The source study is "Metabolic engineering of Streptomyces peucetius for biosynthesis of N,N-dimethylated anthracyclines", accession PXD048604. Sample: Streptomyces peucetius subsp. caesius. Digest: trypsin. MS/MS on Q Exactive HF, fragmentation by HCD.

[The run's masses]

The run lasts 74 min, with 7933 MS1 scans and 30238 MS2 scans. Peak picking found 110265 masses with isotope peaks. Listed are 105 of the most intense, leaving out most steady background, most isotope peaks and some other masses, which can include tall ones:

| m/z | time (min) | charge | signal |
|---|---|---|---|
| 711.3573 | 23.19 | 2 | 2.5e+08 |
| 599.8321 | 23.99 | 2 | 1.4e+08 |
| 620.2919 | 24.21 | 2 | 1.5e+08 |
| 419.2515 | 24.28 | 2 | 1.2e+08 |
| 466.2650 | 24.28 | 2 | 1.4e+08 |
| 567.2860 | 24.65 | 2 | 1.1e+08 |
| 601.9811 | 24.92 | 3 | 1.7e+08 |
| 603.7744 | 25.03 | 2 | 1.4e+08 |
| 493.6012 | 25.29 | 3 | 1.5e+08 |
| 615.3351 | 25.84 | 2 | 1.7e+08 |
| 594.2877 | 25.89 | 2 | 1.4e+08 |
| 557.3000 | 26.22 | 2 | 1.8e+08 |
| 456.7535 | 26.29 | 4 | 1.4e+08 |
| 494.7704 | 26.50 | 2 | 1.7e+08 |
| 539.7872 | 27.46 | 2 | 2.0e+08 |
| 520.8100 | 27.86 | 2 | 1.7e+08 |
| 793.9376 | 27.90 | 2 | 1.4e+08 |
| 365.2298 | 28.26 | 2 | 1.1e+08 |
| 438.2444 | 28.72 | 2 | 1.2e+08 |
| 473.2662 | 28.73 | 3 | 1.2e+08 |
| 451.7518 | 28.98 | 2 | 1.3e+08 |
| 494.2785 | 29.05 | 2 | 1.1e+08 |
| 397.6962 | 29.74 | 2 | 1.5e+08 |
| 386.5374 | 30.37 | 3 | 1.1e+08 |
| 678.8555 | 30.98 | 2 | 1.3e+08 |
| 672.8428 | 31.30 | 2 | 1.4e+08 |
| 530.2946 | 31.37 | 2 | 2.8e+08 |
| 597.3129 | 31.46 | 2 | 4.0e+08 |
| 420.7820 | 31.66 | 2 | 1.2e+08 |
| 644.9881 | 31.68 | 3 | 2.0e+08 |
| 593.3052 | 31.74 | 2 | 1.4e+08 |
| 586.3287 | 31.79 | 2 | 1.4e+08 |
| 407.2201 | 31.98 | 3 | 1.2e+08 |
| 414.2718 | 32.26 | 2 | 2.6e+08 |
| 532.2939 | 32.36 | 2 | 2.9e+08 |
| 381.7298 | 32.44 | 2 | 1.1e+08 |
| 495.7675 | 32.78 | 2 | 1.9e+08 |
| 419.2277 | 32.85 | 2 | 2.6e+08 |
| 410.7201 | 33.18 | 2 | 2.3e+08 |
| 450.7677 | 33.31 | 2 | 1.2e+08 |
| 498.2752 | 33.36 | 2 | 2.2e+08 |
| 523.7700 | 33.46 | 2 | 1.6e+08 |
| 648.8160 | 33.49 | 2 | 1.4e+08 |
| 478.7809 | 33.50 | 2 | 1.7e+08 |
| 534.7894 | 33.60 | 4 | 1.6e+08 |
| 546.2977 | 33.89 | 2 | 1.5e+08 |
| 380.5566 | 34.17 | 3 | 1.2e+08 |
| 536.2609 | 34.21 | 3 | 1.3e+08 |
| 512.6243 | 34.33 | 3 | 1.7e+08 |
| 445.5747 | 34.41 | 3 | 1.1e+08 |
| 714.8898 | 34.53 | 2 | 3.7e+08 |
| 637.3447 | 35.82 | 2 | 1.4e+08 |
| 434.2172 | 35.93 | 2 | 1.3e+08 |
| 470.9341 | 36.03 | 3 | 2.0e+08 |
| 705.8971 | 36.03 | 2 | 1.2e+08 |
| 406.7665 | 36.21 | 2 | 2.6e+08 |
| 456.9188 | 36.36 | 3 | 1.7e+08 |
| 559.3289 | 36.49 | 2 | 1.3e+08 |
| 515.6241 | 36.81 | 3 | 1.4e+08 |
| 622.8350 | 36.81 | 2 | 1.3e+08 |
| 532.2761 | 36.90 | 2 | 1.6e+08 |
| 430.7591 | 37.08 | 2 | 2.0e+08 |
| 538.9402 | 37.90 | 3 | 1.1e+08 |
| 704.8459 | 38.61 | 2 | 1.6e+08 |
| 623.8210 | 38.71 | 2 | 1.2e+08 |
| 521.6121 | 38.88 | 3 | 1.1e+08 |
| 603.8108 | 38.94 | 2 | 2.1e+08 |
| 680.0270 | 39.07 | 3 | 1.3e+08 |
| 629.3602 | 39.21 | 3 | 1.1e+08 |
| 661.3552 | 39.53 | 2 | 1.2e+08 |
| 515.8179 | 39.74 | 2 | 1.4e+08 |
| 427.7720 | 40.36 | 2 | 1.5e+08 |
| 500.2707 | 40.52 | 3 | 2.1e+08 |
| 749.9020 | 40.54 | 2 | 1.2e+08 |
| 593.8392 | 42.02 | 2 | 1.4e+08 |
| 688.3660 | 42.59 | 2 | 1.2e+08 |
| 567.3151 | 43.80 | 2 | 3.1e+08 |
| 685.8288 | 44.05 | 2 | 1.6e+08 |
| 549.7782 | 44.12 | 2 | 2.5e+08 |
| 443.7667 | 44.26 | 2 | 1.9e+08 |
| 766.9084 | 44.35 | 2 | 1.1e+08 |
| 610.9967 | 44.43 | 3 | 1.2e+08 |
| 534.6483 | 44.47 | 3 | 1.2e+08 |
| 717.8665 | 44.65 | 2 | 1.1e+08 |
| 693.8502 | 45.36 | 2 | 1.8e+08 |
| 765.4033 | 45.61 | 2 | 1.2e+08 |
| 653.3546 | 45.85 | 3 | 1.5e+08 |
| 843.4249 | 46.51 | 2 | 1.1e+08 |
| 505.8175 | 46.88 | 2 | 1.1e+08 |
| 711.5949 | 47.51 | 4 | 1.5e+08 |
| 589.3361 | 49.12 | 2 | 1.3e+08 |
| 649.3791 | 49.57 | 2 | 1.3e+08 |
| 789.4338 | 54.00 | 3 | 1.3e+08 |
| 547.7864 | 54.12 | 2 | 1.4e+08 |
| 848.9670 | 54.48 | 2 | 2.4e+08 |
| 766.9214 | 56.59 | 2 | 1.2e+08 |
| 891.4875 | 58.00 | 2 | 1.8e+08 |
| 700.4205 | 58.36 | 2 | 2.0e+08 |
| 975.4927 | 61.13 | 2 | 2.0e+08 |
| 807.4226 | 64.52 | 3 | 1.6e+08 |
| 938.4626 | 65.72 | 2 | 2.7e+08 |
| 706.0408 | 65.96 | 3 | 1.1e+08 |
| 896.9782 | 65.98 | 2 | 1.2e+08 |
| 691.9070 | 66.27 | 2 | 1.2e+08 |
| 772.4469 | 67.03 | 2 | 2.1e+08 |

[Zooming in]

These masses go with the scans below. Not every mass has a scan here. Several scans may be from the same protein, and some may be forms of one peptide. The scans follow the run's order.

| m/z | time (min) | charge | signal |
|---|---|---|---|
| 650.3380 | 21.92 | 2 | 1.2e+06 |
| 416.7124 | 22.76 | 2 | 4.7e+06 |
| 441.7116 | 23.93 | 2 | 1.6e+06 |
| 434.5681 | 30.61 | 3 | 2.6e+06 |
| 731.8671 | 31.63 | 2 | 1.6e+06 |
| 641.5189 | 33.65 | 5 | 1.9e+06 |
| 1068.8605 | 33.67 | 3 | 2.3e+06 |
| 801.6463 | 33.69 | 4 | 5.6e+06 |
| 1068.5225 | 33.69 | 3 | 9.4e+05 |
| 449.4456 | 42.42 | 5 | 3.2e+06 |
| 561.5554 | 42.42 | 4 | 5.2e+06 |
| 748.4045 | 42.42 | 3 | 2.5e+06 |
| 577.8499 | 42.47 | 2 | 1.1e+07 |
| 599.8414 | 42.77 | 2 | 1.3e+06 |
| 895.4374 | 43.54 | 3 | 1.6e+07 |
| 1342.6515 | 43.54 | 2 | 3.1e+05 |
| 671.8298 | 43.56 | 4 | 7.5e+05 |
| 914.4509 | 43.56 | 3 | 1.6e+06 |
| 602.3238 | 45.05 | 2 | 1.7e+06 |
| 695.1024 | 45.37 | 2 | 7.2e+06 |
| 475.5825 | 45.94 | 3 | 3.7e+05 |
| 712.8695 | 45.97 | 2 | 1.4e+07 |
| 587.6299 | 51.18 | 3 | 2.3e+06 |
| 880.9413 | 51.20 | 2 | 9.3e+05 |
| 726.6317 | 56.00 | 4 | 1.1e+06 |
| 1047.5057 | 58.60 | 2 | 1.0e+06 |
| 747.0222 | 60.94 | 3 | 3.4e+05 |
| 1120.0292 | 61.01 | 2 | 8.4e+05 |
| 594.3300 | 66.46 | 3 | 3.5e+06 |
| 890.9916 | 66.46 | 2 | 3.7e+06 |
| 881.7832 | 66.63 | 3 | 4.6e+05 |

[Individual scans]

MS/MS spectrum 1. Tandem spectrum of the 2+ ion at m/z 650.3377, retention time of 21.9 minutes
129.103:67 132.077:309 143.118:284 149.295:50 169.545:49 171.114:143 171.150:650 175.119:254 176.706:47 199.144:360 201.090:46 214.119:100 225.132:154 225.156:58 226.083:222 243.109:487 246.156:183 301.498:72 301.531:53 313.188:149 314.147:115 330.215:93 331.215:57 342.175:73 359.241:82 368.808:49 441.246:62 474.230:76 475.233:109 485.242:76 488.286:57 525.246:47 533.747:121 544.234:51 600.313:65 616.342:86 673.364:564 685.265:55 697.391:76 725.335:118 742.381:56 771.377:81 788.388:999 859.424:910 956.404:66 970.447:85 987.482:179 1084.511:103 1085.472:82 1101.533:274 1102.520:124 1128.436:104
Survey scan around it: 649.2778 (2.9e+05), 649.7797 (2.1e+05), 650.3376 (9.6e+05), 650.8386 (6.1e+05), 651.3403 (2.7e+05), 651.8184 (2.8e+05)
Sequence: VVNQADGQELAR, firm, 99%
Protein: TerD family protein (OGH68_10695, A0ABY6I595)
Explained peaks:
- 175.12: y1+ +R
- 246.16: y2+ +A
- 359.24: y3+ +L
- 488.29: y4+ +E
- 616.34: y5+ +Q
- 673.36: y6+ +G
- 788.39: y7+ +D
- 859.42: y8+ +A
- 987.48: y9+ +Q
- 1101.53: y10+ +N
- 199.14: b2+ +VV
- 313.19: b3+ +N
- 441.25: b4+ +Q
- 485.24: y9-H2O++
- 1084.51: y10-NH3+
- 171.15: a2+
- 214.12: internal VN
- 243.11: internal NQ
- 314.15: internal NQA
- 342.18: internal VNQ

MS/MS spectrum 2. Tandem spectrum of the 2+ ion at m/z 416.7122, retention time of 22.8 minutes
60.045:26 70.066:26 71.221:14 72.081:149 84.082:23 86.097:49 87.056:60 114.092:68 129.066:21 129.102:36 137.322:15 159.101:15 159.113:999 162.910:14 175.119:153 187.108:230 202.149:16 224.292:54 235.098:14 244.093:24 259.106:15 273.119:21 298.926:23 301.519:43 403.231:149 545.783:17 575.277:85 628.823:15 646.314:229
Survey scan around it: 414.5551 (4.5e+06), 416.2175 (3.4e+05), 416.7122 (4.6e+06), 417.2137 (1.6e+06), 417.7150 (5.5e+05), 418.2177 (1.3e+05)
Sequence: SVAGDLDR, good, 95%
Explained peaks:
- 175.12: y1+ +R
- 403.23: y3+ +LD
- 575.28: y5+ +GD
- 646.31: y6+ +A
- 187.11: b2+ +SV
- 273.12: y2-NH3+
- 60.05: a1+
- 159.11: a2+
- 129.07: internal AG
- 244.09: internal AGD
- 72.08: imm. V
- 86.10: imm. L/I

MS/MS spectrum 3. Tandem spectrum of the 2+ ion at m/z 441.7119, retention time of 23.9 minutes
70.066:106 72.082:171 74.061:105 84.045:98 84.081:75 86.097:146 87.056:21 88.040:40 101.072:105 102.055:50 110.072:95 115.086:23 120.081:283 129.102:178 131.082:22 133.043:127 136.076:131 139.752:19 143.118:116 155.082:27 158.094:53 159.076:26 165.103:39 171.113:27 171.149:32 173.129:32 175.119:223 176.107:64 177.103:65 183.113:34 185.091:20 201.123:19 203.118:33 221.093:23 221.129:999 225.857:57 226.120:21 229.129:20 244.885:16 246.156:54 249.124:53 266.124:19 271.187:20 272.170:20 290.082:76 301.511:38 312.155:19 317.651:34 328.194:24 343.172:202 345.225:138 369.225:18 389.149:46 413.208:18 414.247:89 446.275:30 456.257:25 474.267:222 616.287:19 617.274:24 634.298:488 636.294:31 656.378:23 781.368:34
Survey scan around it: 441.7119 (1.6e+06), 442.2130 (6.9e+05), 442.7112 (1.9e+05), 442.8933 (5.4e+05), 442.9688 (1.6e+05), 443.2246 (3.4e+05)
Sequence: TFC(+57.02)EVAR, firm, 99%
Explained peaks:
- 175.12: y1+ +R
- 246.16: y2+ +A
- 345.23: y3+ +V
- 474.27: y4+ +E
- 634.30: y5+ +C(+57.02)
- 317.65: y5++
- 781.37: y6+ +F
- 249.12: b2+ +TF
- 158.09: y1-NH3+
- 229.13: y2-NH3+
- 328.19: y3-NH3+
- 456.26: y4-H2O+
- 616.29: y5-H2O+
- 617.27: y5-NH3+
- 74.06: a1+
- 221.13: a2+
- 143.12: internal VA-CO
- 171.11: internal VA
- 290.08: internal C(+57.02)E
- 389.15: internal C(+57.02)EV
- 72.08: imm. V
- 84.05: imm. E-H2O
- 102.06: imm. E
- 120.08: imm. F
- 133.04: imm. C(cam)

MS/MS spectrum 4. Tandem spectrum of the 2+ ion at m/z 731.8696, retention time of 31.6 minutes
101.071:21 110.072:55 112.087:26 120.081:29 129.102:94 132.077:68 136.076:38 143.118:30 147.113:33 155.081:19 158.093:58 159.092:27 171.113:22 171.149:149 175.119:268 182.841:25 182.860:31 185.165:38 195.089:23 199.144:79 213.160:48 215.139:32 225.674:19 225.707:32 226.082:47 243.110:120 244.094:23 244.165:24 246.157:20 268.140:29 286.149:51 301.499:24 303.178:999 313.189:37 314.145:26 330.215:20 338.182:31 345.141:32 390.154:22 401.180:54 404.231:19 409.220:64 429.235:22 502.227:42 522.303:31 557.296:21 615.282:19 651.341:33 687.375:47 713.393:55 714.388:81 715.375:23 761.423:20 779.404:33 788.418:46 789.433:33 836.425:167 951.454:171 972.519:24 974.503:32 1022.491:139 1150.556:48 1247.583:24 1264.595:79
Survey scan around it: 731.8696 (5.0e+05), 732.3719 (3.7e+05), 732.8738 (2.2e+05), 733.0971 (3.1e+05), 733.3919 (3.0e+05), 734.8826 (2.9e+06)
Compared with scan 1, this peptide measures about 163.06 Da heavier. Recurring here: scan 1's b2+ and b3+. Moved by the same mass: that scan's y1+ to 338.18 (y2+ here), y2+ to 409.22 (y3+ here), y3+ to 522.30 (y4+ here), y4+ to 651.34 (y5+ here), y5+ to 779.40 (y6+ here).
Sequence: VVNQADGQELARY, firm, 99%
Protein: TerD family protein (OGH68_10695, A0ABY6I595)
Explained peaks:
- 338.18: y2+ +RY
- 409.22: y3+ +A
- 522.30: y4+ +L
- 651.34: y5+ +E
- 779.40: y6+ +Q
- 836.43: y7+ +G
- 951.45: y8+ +D
- 1022.49: y9+ +A
- 1150.56: y10+ +Q
- 1264.60: y11+ +N
- 199.14: b2+ +VV
- 313.19: b3+ +N
- 171.15: a2+
- 244.09: internal ADG
- 314.15: internal NQA
- 101.07: imm. Q
- 112.09: imm. R-NH3
- 136.08: imm. Y

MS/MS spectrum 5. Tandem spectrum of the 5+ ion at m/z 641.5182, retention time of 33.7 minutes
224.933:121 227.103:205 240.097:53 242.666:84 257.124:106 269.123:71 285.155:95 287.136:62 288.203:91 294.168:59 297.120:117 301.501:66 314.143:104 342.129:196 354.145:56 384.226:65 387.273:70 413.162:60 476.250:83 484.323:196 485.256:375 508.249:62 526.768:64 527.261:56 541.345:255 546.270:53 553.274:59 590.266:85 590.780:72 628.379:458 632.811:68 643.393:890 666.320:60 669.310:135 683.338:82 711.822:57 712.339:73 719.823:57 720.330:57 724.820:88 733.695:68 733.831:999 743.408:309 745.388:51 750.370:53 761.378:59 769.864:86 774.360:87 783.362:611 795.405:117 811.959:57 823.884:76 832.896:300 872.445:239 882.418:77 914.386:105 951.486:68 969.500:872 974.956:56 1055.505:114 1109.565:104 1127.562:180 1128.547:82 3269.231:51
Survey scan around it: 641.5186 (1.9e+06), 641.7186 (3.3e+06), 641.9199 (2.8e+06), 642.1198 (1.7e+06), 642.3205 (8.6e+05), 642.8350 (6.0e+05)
Sequence: HRDKETPEADTGEVVVGQQGTPEDSGPVLR, firm, 99%
Explained peaks:
- 288.20: y2+ +LR
- 387.27: y3+ +V
- 484.32: y4+ +P
- 242.67: y4++
- 541.35: y5+ +G
- 628.38: y6+ +S
- 743.41: y7+ +D
- 872.45: y8+ +E
- 969.50: y9+ +P
- 485.26: y9++
- 1127.56: y11+ +GT
- 294.17: b2+ +HR
- 666.32: b5+ +DKE
- 590.27: b10++
- 669.31: b12++ +TG
- 733.83: b13++ +E
- 783.36: b14++ +V
- 832.90: b15++ +V
- 882.42: b16++ +V
- 974.96: b18++ +GQ
- 951.49: y9-H2O+
- 476.25: y9-H2O++
- 526.77: y10-H2O++
- 527.26: y10-NH3++
- 1109.57: y11-H2O+
- 683.34: y13-H2O++
- 712.34: y14-NH3++
- 761.38: y15-H2O++
- 724.82: b13-H2O++
- 774.36: b14-H2O++
- 823.88: b15-H2O++
- 227.10: internal PE
- 257.12: internal QQ
- 269.12: internal QGT-H2O
- 285.16: internal VGQ
- 287.14: internal QGT
- 314.14: internal GQQ
- 342.13: internal PED
- 384.23: internal VVGQ

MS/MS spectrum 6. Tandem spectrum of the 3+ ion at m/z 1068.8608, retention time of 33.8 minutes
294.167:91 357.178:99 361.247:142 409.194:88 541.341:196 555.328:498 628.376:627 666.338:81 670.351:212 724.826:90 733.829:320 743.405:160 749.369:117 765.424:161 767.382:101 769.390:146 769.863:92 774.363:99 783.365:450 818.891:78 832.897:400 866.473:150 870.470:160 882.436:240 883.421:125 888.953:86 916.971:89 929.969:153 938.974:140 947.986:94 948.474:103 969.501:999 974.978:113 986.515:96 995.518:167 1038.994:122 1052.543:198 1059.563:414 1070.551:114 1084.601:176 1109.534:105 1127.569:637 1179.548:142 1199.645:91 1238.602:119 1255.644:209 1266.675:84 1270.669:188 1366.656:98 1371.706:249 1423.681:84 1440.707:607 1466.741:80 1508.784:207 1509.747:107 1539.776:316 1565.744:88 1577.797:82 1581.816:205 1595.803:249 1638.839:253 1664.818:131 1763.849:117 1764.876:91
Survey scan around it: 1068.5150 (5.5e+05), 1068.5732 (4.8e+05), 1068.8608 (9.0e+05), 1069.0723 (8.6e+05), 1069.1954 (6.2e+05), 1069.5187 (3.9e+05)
Sequence: HRDKETPEADTGEVVVGQQGTPEDSGPVLR picked at isotope +1, firm, 99%
Explained peaks:
- 541.34: y5+
- 628.38: y6+ +S
- 743.41: y7+ +D
- 969.50: y9+ +PE
- 1070.55: y10+ +T
- 1127.57: y11+ +G
- 1255.64: y12+ +Q
- 1440.71: y14+ +GQ
- 1539.78: y15+ +V
- 1638.84: y16+ +V
- 294.17: b2+ +HR
- 409.19: b3+ +D
- 666.34: b5+ +KE
- 767.38: b6+ +T
- 1179.55: b10+
- 733.83: b13++ +TGE
- 1565.74: b14+ +V
- 783.37: b14++
- 1664.82: b15+ +V
- 832.90: b15++
- 1763.85: b16+ +V
- 882.44: b16++
- 974.98: b18++ +GQ
- 1038.99: b19++ +Q
- 1052.54: y10-H2O+
- 1238.60: y12-NH3+
- 1366.66: y13-NH3+
- 1423.68: y14-NH3+
- 749.37: b6-H2O+
- 724.83: b13-H2O++
- 774.36: b14-H2O++
- 1109.53: b21-NH3++

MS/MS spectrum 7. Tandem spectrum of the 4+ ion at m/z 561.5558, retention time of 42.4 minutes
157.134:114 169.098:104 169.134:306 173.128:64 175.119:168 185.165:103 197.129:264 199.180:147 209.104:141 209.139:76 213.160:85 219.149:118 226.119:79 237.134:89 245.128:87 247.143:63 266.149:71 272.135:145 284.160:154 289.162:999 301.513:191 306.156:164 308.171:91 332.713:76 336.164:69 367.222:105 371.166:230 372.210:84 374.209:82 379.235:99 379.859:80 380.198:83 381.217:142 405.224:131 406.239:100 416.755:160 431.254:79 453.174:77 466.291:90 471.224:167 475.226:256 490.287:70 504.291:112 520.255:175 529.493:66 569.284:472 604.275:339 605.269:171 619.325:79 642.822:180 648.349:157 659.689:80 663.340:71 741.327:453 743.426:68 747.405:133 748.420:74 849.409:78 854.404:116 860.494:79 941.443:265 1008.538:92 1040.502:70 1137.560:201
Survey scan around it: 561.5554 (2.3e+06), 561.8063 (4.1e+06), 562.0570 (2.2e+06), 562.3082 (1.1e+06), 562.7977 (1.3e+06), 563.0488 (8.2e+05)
Sequence: VPAHVDKIVFPVSIHEADNR, firm, 99%
Protein: TerD family protein (OGH68_10695, A0ABY6I595)
Explained peaks:
- 175.12: y1+ +R
- 289.16: y2+ +N
- 475.23: y4+ +AD
- 604.28: y5+ +E
- 741.33: y6+ +H
- 371.17: y6++
- 854.40: y7+ +I
- 941.44: y8+ +S
- 471.22: y8++
- 1040.50: y9+ +V
- 1137.56: y10+ +P
- 569.28: y10++
- 379.86: y10+++
- 642.82: y11++ +F
- 197.13: b2+ +VP
- 405.22: b4+ +AH
- 504.29: b5+ +V
- 619.33: b6+ +D
- 747.41: b7+ +K
- 374.21: b7++
- 860.49: b8+ +I
- 272.14: y2-NH3+
- 743.43: b14-NH3++
- 169.13: a2+
- 169.10: internal PA
- 185.17: internal IV-CO
- 209.10: internal AH
- 209.14: internal HV-CO
- 213.16: internal IV
- 219.15: internal VF-CO
- 237.13: internal HV
- 245.13: internal FP
- 247.14: internal VF
- 266.15: internal PVS-H2O
- 284.16: internal PVS
- 306.16: internal PAH
- 308.17: internal AHV
- 453.17: internal HEAD
- 520.26: internal PAHVD
- 648.35: internal PAHVDK
- 380.20: y10+++ 13C

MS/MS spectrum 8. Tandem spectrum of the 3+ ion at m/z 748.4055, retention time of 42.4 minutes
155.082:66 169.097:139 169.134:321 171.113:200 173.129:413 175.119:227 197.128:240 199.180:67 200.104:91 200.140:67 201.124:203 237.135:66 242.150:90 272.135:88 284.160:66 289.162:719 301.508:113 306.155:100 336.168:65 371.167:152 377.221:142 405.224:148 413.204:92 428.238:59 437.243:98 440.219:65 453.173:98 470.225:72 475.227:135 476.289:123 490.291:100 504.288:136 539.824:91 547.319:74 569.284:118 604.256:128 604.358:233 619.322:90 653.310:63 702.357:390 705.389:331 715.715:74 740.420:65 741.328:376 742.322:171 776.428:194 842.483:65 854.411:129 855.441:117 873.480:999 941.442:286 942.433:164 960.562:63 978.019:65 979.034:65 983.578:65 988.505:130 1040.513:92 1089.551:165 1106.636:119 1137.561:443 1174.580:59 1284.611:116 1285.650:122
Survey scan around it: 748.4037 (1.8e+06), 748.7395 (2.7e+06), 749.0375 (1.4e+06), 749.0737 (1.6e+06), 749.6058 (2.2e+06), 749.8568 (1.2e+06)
The same neutral mass as scan 7, in a different charge state and at about the same time. Shared peaks include that scan's y4+, y6+, y6++, y7+, y8+, y9+, y10+ and y10++.
Sequence: VPAHVDKIVFPVSIHEADNR, firm, 99%
Protein: TerD family protein (OGH68_10695, A0ABY6I595)
Explained peaks:
- 175.12: y1+ +R
- 289.16: y2+ +N
- 475.23: y4+ +AD
- 741.33: y6+ +HE
- 371.17: y6++
- 854.41: y7+ +I
- 941.44: y8+ +S
- 1040.51: y9+ +V
- 1137.56: y10+ +P
- 569.28: y10++
- 988.51: y17++
- 197.13: b2+ +VP
- 405.22: b4+ +AH
- 504.29: b5+ +V
- 619.32: b6+ +D
- 1106.64: b10+
- 978.02: b18++
- 272.14: y2-NH3+
- 842.48: b8-H2O+
- 169.13: a2+
- 169.10: internal PA
- 237.14: internal HV
- 284.16: internal PVS
- 306.16: internal PAH
- 453.17: internal HEAD
Probable co-eluting peptide: TVEGASGNWGPVTDPATGAVTTR [z=3] - b2+ 201.12, y5+ 547.32, y7+ 705.39, y8+ 776.43, y9+ 873.48, y11+ 1089.55

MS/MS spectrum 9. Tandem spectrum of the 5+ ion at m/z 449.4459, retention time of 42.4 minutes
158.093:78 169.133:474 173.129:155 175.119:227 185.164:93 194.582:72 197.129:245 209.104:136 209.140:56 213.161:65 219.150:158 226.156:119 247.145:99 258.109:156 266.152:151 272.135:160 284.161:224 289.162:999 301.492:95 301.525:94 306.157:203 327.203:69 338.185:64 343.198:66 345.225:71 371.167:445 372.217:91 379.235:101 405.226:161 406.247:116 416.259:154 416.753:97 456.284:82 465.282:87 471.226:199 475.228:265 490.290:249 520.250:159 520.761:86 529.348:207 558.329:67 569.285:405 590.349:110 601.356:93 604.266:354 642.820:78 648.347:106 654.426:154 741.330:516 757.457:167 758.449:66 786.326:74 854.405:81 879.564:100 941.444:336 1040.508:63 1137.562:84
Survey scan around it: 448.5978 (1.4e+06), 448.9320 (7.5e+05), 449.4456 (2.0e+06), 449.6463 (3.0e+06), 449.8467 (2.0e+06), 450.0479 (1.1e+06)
The same neutral mass as scan 7, at another charge and at about the same time. The peaks in common include scan 7's y6++, y7+, y8+, y8++, y9+, y10+, y10++ and y11++.
Sequence: VPAHVDKIVFPVSIHEADNR, firm, 99%
Protein: TerD family protein (OGH68_10695, A0ABY6I595)
Explained peaks:
- 175.12: y1+ +R
- 289.16: y2+ +N
- 475.23: y4+ +AD
- 604.27: y5+ +E
- 741.33: y6+ +H
- 371.17: y6++
- 854.41: y7+ +I
- 941.44: y8+ +S
- 471.23: y8++
- 1040.51: y9+ +V
- 520.76: y9++
- 1137.56: y10+ +P
- 569.29: y10++
- 642.82: y11++ +F
- 197.13: b2+ +VP
- 405.23: b4+ +AH
- 158.09: y1-NH3+
- 272.14: y2-NH3+
- 169.13: a2+
- 185.16: internal IV-CO
- 209.10: internal AH
- 213.16: internal IV
- 219.15: internal VF-CO
- 247.15: internal VF
- 266.15: internal PVS-H2O
- 284.16: internal PVS
- 306.16: internal PAH
- 338.19: internal SIH
- 343.20: internal VDK
- 456.28: internal VDKI
- 520.25: internal PAHVD
- 648.35: internal PAHVDK
Probable co-eluting peptide: AADLLAAVR [z=2] - b3+ 258.11, y3+ 345.23, y4+ 416.26, y5+ 529.35, y7+ 757.46

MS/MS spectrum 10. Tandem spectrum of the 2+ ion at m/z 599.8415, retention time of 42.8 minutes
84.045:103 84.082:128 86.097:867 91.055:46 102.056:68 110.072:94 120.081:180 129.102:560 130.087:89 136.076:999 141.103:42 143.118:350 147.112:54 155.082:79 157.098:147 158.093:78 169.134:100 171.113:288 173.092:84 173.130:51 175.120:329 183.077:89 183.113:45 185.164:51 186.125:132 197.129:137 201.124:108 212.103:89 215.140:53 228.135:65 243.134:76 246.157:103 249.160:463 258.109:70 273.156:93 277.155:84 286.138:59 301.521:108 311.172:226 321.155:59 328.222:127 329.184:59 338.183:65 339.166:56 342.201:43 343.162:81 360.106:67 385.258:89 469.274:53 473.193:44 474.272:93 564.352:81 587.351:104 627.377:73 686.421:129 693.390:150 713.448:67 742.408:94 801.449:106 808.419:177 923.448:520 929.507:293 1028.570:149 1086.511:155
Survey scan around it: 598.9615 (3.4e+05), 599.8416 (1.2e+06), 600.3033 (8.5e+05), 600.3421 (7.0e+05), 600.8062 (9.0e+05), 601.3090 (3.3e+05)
Sequence: AVVGADVLVEAR, good, 90%
Explained peaks:
- 175.12: y1+ +R
- 246.16: y2+ +A
- 474.27: y4+ +VE
- 587.35: y5+ +L
- 686.42: y6+ +V
- 801.45: y7+ +D
- 929.51: y9+ +GA
- 1028.57: y10+ +V
- 171.11: b2+ +AV
- 158.09: y1-NH3+
- 143.12: a2+
- 228.14: internal VGA
- 286.14: internal ADV
- 342.20: internal LVE
- 343.16: internal VGAD
- 84.05: imm. E-H2O
- 86.10: imm. L/I
- 102.06: imm. E
Probable co-eluting peptide: LYDDELIYR [z=2] - b2+ 277.16, y2+ 338.18, y4+ 564.35, y5+ 693.39, y6+ 808.42, y7+ 923.45, y8+ 1086.51

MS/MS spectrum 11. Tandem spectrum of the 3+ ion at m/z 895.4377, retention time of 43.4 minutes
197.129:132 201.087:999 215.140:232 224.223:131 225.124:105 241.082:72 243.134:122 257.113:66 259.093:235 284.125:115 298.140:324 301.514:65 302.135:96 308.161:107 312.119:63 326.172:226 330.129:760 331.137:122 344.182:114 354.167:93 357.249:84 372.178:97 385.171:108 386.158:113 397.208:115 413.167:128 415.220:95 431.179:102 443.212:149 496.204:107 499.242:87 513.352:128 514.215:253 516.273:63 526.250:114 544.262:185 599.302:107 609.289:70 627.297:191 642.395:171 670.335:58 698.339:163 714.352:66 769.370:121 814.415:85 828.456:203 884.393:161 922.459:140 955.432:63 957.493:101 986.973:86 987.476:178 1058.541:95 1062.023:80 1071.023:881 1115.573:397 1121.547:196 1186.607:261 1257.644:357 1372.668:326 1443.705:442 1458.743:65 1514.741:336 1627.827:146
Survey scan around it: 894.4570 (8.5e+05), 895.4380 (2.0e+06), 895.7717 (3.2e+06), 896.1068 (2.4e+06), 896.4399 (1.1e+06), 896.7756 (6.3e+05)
Sequence: AEELTPAESELAADAAGTEGEERPIK, firm, 99%
Explained peaks:
- 357.25: y3+ +PIK
- 513.35: y4+ +R
- 642.40: y5+ +E
- 828.46: y7+ +GE
- 957.49: y8+ +E
- 1058.54: y9+ +T
- 1115.57: y10+ +G
- 1186.61: y11+ +A
- 1257.64: y12+ +A
- 1372.67: y13+ +D
- 1443.71: y14+ +A
- 1514.74: y15+ +A
- 1627.83: y16+ +L
- 814.42: y16++
- 922.46: y18++ +SE
- 986.97: y19++ +E
- 1071.02: y21++ +PA
- 1121.55: y22++ +T
- 201.09: b2+ +AE
- 330.13: b3+ +E
- 443.21: b4+ +L
- 544.26: b5+ +T
- 1062.02: y21-H2O++
- 312.12: b3-H2O+
- 526.25: b5-H2O+
- 302.14: a3+
- 415.22: a4+
- 197.13: internal LT-H2O
- 215.14: internal LT
- 225.12: internal EL-H2O
- 241.08: internal EE-H2O
- 243.13: internal EL
- 259.09: internal EE
- 298.14: internal PAE
- 326.17: internal ELT-H2O
- 344.18: internal ELT
- 354.17: internal EEL-H2O
- 372.18: internal EEL
- 385.17: internal PAES
- 514.22: internal PAESE
- 627.30: internal PAESEL
- 987.48: y19++ 13C

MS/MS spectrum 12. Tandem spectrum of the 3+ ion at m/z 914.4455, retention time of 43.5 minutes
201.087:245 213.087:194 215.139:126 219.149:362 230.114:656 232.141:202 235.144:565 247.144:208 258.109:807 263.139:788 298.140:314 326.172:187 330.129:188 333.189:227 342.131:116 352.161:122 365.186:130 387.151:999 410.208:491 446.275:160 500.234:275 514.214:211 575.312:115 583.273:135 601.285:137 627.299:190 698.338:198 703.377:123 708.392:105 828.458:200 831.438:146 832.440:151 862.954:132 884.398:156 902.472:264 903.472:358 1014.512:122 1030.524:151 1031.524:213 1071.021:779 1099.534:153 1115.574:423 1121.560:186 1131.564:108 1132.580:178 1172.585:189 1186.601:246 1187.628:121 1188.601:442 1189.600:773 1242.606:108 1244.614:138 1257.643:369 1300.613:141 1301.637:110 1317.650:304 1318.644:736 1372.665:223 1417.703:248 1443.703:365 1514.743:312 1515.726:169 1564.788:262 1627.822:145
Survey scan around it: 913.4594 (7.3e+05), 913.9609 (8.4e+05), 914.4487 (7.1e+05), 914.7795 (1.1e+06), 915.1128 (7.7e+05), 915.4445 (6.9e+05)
Relative to scan 11, the neutral mass is about 57.02 Da heavier. The peaks in common include that scan's y11+, y12+, y13+, y14+, y15+, y16+, y21++ and y22++. Moved by the same mass: that scan's b2+ to 258.11, b3+ to 387.15, b4+ to 500.23, b5+ to 601.29.
Sequence: (+57.02)-AEELTPAESELAADAAGTEGEERPIK, tentative, 60%; alternatively AE(+57.02)ELTPAESELAADAAGTEGEERPIK, speculative, 10%
Same sequence; the site is what is uncertain.
Explained peaks, assuming the first:
- 828.46: y7+
- 1115.57: y10+ +GTE
- 1186.60: y11+ +A
- 1257.64: y12+ +A
- 1372.67: y13+ +D
- 1443.70: y14+ +A
- 1514.74: y15+ +A
- 1627.82: y16+ +L
- 1071.02: y21++
- 1121.56: y22++ +T
- 1242.61: y24++ +EL
- 258.11: b2+ +(+57.02)-AE
- 387.15: b3+ +E
- 500.23: b4+ +L
- 601.29: b5+ +T
- 698.34: b6+ +P
- 583.27: b5-H2O+
- 230.11: a2+
- 298.14: internal PAE
- 514.21: internal PAESE
- 627.30: internal PAESEL

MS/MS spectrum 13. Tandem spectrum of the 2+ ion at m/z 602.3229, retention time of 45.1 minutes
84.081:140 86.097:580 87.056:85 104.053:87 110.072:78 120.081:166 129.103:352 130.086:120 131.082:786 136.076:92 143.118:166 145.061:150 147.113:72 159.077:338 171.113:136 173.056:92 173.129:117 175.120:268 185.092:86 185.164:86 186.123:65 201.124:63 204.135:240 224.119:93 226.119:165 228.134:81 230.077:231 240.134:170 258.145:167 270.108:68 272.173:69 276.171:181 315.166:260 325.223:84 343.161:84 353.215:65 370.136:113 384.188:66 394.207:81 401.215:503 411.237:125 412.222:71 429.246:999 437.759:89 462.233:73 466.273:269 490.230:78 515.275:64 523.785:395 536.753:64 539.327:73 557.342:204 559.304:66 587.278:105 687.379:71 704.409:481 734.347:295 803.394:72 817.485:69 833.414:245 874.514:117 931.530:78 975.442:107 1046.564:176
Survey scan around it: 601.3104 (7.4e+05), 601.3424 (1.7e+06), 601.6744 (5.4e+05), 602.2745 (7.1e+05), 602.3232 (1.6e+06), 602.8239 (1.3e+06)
Sequence: LGSIVFADPER, firm, 99%
Explained peaks:
- 175.12: y1+ +R
- 401.22: y3+ +PE
- 587.28: y5+ +AD
- 734.35: y6+ +F
- 833.41: y7+ +V
- 171.11: b2+ +LG
- 258.15: b3+ +S
- 384.19: y3-NH3+
- 240.13: b3-H2O+
- 353.22: b4-H2O+
- 143.12: a2+
- 86.10: imm. L/I
- 120.08: imm. F

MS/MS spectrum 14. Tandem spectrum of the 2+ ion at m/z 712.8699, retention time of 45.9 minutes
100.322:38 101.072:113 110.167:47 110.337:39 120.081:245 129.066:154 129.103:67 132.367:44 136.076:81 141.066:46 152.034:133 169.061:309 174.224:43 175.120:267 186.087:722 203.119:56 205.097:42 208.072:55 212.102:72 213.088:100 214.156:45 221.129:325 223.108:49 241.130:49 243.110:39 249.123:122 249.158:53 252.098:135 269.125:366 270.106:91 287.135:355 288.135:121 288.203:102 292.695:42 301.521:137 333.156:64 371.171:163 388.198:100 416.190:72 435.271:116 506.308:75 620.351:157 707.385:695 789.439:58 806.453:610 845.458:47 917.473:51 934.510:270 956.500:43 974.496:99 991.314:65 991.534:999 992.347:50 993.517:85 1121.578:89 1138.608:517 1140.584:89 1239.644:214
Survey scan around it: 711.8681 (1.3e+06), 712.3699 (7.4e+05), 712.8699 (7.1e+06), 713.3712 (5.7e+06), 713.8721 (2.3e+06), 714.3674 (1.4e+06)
Sequence: GQTFGQVSNAFIR, firm, 99%
Protein: TerD family protein (OGH68_10695, A0ABY6I595)
Explained peaks:
- 175.12: y1+ +R
- 288.20: y2+ +I
- 435.27: y3+ +F
- 506.31: y4+ +A
- 620.35: y5+ +N
- 707.39: y6+ +S
- 806.45: y7+ +V
- 934.51: y8+ +Q
- 991.53: y9+ +G
- 1138.61: y10+ +F
- 1239.64: y11+ +T
- 186.09: b2+ +GQ
- 287.14: b3+ +T
- 1121.58: y10-NH3+
- 169.06: b2-NH3+
- 269.13: b3-H2O+
- 270.11: b3-NH3+
- 416.19: b4-H2O+
- 205.10: internal FG
- 221.13: internal TF-CO
- 249.12: internal TF
- 333.16: internal FGQ
- 101.07: imm. Q
- 120.08: imm. F

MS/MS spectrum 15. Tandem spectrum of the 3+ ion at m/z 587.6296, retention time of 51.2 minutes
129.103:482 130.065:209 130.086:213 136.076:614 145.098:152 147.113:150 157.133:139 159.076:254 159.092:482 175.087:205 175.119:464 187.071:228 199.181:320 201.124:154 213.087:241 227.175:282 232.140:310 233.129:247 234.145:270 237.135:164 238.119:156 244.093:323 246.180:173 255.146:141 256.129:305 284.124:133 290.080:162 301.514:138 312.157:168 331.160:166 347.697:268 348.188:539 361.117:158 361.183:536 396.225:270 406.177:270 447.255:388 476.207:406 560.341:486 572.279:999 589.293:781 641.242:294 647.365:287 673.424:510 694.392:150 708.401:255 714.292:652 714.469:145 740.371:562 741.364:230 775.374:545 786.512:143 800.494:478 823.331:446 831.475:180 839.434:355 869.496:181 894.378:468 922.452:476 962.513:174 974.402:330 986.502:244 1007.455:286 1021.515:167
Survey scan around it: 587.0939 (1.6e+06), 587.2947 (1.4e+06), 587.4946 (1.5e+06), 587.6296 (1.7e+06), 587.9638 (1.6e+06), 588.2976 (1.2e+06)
Sequence: ARATGDPAVFWLDEGR, firm, 99%
Explained peaks:
- 175.12: y1+ +R
- 232.14: y2+ +G
- 361.18: y3+ +E
- 476.21: y4+ +D
- 589.29: y5+ +L
- 775.37: y6+ +W
- 922.45: y7+ +F
- 1021.52: y8+ +V
- 572.28: b6+
- 740.37: b8+ +PA
- 839.43: b9+ +V
- 986.50: b10+ +F
- 284.12: internal DPA
- 159.09: imm. W

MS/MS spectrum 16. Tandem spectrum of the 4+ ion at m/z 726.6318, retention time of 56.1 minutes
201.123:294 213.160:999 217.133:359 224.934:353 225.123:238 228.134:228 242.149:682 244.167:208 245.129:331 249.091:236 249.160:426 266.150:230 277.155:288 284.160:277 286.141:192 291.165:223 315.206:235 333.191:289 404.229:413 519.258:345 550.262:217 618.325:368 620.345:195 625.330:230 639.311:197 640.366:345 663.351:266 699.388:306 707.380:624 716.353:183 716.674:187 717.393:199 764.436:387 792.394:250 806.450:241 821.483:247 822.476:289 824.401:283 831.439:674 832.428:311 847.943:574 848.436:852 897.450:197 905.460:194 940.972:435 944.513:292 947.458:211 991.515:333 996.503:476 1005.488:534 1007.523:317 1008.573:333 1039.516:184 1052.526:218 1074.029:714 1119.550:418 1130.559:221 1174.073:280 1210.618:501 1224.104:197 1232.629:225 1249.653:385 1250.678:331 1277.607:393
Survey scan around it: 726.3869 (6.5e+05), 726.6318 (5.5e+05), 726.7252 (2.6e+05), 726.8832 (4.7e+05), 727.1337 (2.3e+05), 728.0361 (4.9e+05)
Sequence: IVFPVSIHEADNRGQTFGQVSNAFIR picked at isotope +1, firm, 99%
Protein: TerD family protein (OGH68_10695, A0ABY6I595)
Explained peaks:
- 620.35: y5+
- 707.38: y6+ +S
- 806.45: y7+ +V
- 991.52: y9+ +GQ
- 847.94: y15++
- 905.46: y16++ +D
- 940.97: y17++ +A
- 1005.49: y18++ +E
- 1074.03: y19++ +H
- 716.35: y19+++
- 1130.56: y20++ +I
- 1174.07: y21++ +S
- 848.44: y23+++ +PV
- 897.45: y24+++ +F
- 213.16: b2+ +IV
- 832.43: b15++
- 996.50: y18-H2O++
- 266.15: internal PVS-H2O
- 284.16: internal PVS

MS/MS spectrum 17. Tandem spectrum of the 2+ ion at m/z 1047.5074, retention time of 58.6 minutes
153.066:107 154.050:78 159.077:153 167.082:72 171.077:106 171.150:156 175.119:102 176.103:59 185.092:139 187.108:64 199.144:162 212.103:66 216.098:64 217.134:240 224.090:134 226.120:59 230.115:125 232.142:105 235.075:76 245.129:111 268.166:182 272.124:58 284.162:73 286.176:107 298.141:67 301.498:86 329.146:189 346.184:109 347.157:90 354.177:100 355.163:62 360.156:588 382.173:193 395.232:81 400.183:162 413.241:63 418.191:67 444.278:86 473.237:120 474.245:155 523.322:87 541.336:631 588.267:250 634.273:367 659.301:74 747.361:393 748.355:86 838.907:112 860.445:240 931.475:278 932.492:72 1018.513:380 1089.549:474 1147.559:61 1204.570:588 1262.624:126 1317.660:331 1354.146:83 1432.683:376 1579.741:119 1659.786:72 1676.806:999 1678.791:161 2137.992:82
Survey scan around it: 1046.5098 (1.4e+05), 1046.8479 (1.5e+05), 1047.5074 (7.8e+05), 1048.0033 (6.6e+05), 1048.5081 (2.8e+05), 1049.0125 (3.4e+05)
Sequence: STTGAPFDLDASALLC(+57.02)QNGR, firm, 99%
Protein: TerD family protein (OGH68_10695, A0ABY6I595)
Explained peaks:
- 175.12: y1+ +R
- 232.14: y2+ +G
- 346.18: y3+ +N
- 474.25: y4+ +Q
- 634.27: y5+ +C(+57.02)
- 747.36: y6+ +L
- 860.45: y7+ +L
- 931.48: y8+ +A
- 1018.51: y9+ +S
- 1089.55: y10+ +A
- 1204.57: y11+ +D
- 1317.66: y12+ +L
- 1432.68: y13+ +D
- 1579.74: y14+ +F
- 1676.81: y15+ +P
- 838.91: y15++
- 347.16: b4+
- 418.19: b5+ +A
- 1659.79: y15-NH3+
- 171.08: b2-H2O+
- 272.12: b3-H2O+
- 329.15: b4-H2O+
- 400.18: b5-H2O+
- 159.08: internal TG
- 212.10: internal TGA-H2O
- 217.13: internal PF-CO
- 226.12: internal GAP
- 230.12: internal TGA
- 245.13: internal PF
- 360.16: internal PFD
- 473.24: internal PFDL
- 588.27: internal PFDLD
- 659.30: internal PFDLDA

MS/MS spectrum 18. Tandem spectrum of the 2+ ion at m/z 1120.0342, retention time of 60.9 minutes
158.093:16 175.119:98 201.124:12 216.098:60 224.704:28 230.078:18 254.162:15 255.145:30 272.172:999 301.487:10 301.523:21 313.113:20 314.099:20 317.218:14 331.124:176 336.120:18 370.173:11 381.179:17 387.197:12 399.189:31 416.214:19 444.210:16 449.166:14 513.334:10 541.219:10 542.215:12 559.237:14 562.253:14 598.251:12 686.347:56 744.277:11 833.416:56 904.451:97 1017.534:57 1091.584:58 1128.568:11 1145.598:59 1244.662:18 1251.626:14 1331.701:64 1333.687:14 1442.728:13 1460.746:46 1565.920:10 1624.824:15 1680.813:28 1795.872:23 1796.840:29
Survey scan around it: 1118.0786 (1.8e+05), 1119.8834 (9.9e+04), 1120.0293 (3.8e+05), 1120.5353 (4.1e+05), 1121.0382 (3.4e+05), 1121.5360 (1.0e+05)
Sequence: TNDIDGYESVQIAFGEIDPR, firm, 99%
Explained peaks:
- 175.12: y1+ +R
- 272.17: y2+ +P
- 387.20: y3+ +D
- 686.35: y6+ +GEI
- 833.42: y7+ +F
- 904.45: y8+ +A
- 1017.53: y9+ +I
- 1145.60: y10+ +Q
- 1244.66: y11+ +V
- 1331.70: y12+ +S
- 1460.75: y13+ +E
- 1680.81: y15+ +GY
- 216.10: b2+ +TN
- 331.12: b3+ +D
- 444.21: b4+ +I
- 559.24: b5+ +D
- 158.09: y1-NH3+
- 254.16: y2-H2O+
- 255.15: y2-NH3+
- 370.17: y3-NH3+
- 1128.57: y10-NH3+
- 1442.73: y13-H2O+
- 313.11: b3-H2O+
- 314.10: b3-NH3+
- 541.22: b5-H2O+
- 542.22: b5-NH3+
- 598.25: b6-H2O+
- 416.21: a4+
- 230.08: internal ND
- 336.12: internal DGY

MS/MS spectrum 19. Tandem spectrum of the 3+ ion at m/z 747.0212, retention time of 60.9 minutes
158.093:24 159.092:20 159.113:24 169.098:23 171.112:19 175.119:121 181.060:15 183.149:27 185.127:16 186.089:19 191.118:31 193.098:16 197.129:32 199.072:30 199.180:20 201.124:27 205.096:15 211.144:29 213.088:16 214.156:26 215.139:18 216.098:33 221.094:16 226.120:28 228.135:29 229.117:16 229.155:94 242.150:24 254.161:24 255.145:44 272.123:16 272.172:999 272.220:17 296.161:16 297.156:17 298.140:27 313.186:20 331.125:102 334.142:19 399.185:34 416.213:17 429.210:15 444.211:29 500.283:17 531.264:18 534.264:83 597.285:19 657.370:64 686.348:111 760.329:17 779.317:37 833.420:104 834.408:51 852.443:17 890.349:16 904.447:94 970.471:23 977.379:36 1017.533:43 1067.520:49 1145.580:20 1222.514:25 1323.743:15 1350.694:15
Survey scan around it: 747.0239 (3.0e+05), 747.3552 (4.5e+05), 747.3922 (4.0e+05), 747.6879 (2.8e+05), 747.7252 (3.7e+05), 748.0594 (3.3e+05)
Same neutral mass as scan 18, in a different charge state and at about the same time. The peaks in common include scan 18's b4+, y1+, y2+, y6+, y7+, y8+, y9+ and y10+.
Sequence: TNDIDGYESVQIAFGEIDPR, firm, 99%
Explained peaks:
- 175.12: y1+ +R
- 272.17: y2+ +P
- 500.28: y4+ +ID
- 686.35: y6+ +GE
- 833.42: y7+ +F
- 904.45: y8+ +A
- 1017.53: y9+ +I
- 1145.58: y10+ +Q
- 216.10: b2+ +TN
- 331.13: b3+ +D
- 444.21: b4+ +I
- 779.32: b7+ +DGY
- 1222.51: b11+
- 158.09: y1-NH3+
- 254.16: y2-H2O+
- 255.15: y2-NH3+
- 199.07: b2-NH3+
- 890.35: b8-H2O+
- 977.38: b9-H2O+
- 416.21: a4+
- 185.13: internal IA
- 193.10: internal GY-CO
- 201.12: internal DI-CO
- 205.10: internal FG
- 213.09: internal DP
- 214.16: internal QI-CO
- 221.09: internal GY
- 228.14: internal VQ
- 229.12: internal DI
- 242.15: internal QI
- 313.19: internal QIA
- 334.14: internal FGE

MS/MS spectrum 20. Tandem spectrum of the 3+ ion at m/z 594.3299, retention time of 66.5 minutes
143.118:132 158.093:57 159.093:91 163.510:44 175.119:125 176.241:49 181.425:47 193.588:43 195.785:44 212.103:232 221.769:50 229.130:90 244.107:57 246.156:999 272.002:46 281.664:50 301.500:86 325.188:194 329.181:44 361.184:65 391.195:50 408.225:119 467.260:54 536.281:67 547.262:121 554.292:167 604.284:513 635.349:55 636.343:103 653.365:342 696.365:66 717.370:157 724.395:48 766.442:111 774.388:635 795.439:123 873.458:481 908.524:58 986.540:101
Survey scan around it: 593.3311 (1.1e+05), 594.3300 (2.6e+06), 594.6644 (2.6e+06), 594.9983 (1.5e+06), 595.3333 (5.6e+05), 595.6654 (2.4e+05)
Sequence: AAPNLTQVLVGLGWDAR, firm, 99%
Protein: TerD family protein (OGH68_10695, A0ABY6I595)
Explained peaks:
- 175.12: y1+ +R
- 246.16: y2+ +A
- 361.18: y3+ +D
- 547.26: y4+ +W
- 604.28: y5+ +G
- 717.37: y6+ +L
- 774.39: y7+ +G
- 873.46: y8+ +V
- 986.54: y9+ +L
- 467.26: b5+
- 696.37: b7+ +TQ
- 795.44: b8+ +V
- 908.52: b9+ +L
- 158.09: y1-NH3+
- 229.13: y2-NH3+
- 212.10: internal PN
- 244.11: internal GW
- 325.19: internal PNL
- 329.18: internal NLT
- 554.29: internal PNLTQ
- 653.37: internal PNLTQV
- 159.09: imm. W

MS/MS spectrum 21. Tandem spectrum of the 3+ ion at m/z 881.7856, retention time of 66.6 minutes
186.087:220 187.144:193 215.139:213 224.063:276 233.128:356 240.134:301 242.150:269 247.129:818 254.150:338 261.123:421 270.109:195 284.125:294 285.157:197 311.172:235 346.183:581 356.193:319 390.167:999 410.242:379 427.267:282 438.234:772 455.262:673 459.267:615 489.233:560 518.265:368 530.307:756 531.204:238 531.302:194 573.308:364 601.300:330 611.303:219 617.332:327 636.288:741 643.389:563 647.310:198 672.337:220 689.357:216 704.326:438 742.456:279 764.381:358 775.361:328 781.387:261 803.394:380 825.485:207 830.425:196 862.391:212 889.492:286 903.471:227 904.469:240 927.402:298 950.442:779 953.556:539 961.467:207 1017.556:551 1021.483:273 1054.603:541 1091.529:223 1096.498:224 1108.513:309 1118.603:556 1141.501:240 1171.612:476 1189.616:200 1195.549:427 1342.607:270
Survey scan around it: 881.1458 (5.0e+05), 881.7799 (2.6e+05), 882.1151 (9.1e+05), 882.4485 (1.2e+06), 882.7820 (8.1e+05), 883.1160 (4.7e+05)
Sequence: ASEENPDAIVDVATLTGAM(+15.99)VLALGNR, good, 90%
Explained peaks:
- 346.18: y3+ +GNR
- 459.27: y4+ +L
- 530.31: y5+ +A
- 643.39: y6+ +L
- 742.46: y7+ +V
- 889.49: y8+ +M(+15.99)
- 1017.56: y10+ +GA
- 1118.60: y11+ +T
- 531.20: b5+
- 927.40: b9+
- 1141.50: b11+ +VD
- 953.56: y10-CH4SO+
- 1054.60: y11-CH4SO+
- 270.11: b3-H2O+
- 242.15: internal ALG
- 284.13: internal PDA
- 285.16: internal LGN
- 356.19: internal ALGN
- 611.30: internal PDAIVD

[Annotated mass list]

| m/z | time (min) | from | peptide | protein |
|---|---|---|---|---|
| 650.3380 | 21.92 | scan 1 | VVNQADGQELAR | TerD family protein (A0ABY6I595) |
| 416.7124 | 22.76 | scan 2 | SVAGDLDR | - |
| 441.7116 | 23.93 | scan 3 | TFC(+57.02)EVAR | - |
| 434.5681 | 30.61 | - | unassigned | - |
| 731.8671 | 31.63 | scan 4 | VVNQADGQELARY | TerD family protein (A0ABY6I595) |
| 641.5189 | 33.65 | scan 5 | HRDKETPEADTGEVVVGQQGTPEDSGPVLR | - |
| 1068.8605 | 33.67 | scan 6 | HRDKETPEADTGEVVVGQQGTPEDSGPVLR picked at isotope +1 | - |
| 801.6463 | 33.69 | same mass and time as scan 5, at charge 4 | HRDKETPEADTGEVVVGQQGTPEDSGPVLR | - |
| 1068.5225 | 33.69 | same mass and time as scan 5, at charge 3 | HRDKETPEADTGEVVVGQQGTPEDSGPVLR | - |
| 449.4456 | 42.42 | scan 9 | VPAHVDKIVFPVSIHEADNR | TerD family protein (A0ABY6I595) |
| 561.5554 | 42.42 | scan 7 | VPAHVDKIVFPVSIHEADNR | TerD family protein (A0ABY6I595) |
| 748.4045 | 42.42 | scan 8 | VPAHVDKIVFPVSIHEADNR | TerD family protein (A0ABY6I595) |
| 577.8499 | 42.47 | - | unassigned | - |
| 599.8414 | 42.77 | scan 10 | AVVGADVLVEAR | - |
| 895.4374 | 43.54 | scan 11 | AEELTPAESELAADAAGTEGEERPIK | - |
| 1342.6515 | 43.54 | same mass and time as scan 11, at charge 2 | AEELTPAESELAADAAGTEGEERPIK | - |
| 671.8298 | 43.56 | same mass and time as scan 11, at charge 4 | AEELTPAESELAADAAGTEGEERPIK | - |
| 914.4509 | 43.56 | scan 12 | (+57.02)-AEELTPAESELAADAAGTEGEERPIK (uncertain) | - |
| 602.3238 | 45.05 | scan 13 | LGSIVFADPER | - |
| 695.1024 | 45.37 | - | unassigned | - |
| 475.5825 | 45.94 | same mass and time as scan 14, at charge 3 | GQTFGQVSNAFIR | TerD family protein (A0ABY6I595) |
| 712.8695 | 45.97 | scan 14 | GQTFGQVSNAFIR | TerD family protein (A0ABY6I595) |
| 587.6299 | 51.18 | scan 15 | ARATGDPAVFWLDEGR | - |
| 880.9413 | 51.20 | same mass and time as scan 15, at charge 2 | ARATGDPAVFWLDEGR | - |
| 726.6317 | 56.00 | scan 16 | IVFPVSIHEADNRGQTFGQVSNAFIR picked at isotope +1 | TerD family protein (A0ABY6I595) |
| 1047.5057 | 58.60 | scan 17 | STTGAPFDLDASALLC(+57.02)QNGR | TerD family protein (A0ABY6I595) |
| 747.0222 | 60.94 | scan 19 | TNDIDGYESVQIAFGEIDPR | - |
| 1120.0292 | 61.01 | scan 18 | TNDIDGYESVQIAFGEIDPR | - |
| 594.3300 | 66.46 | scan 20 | AAPNLTQVLVGLGWDAR | TerD family protein (A0ABY6I595) |
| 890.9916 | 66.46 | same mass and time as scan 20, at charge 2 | AAPNLTQVLVGLGWDAR | TerD family protein (A0ABY6I595) |
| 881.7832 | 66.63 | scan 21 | ASEENPDAIVDVATLTGAM(+15.99)VLALGNR | - |

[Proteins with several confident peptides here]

- Scans 1, 4, 7, 8, 9, 14, 16, 17 and 20: 7 peptides of TerD family protein (OGH68_10695, A0ABY6I595). These scans cover residues 16-52 and 97-142 of its 191 residues.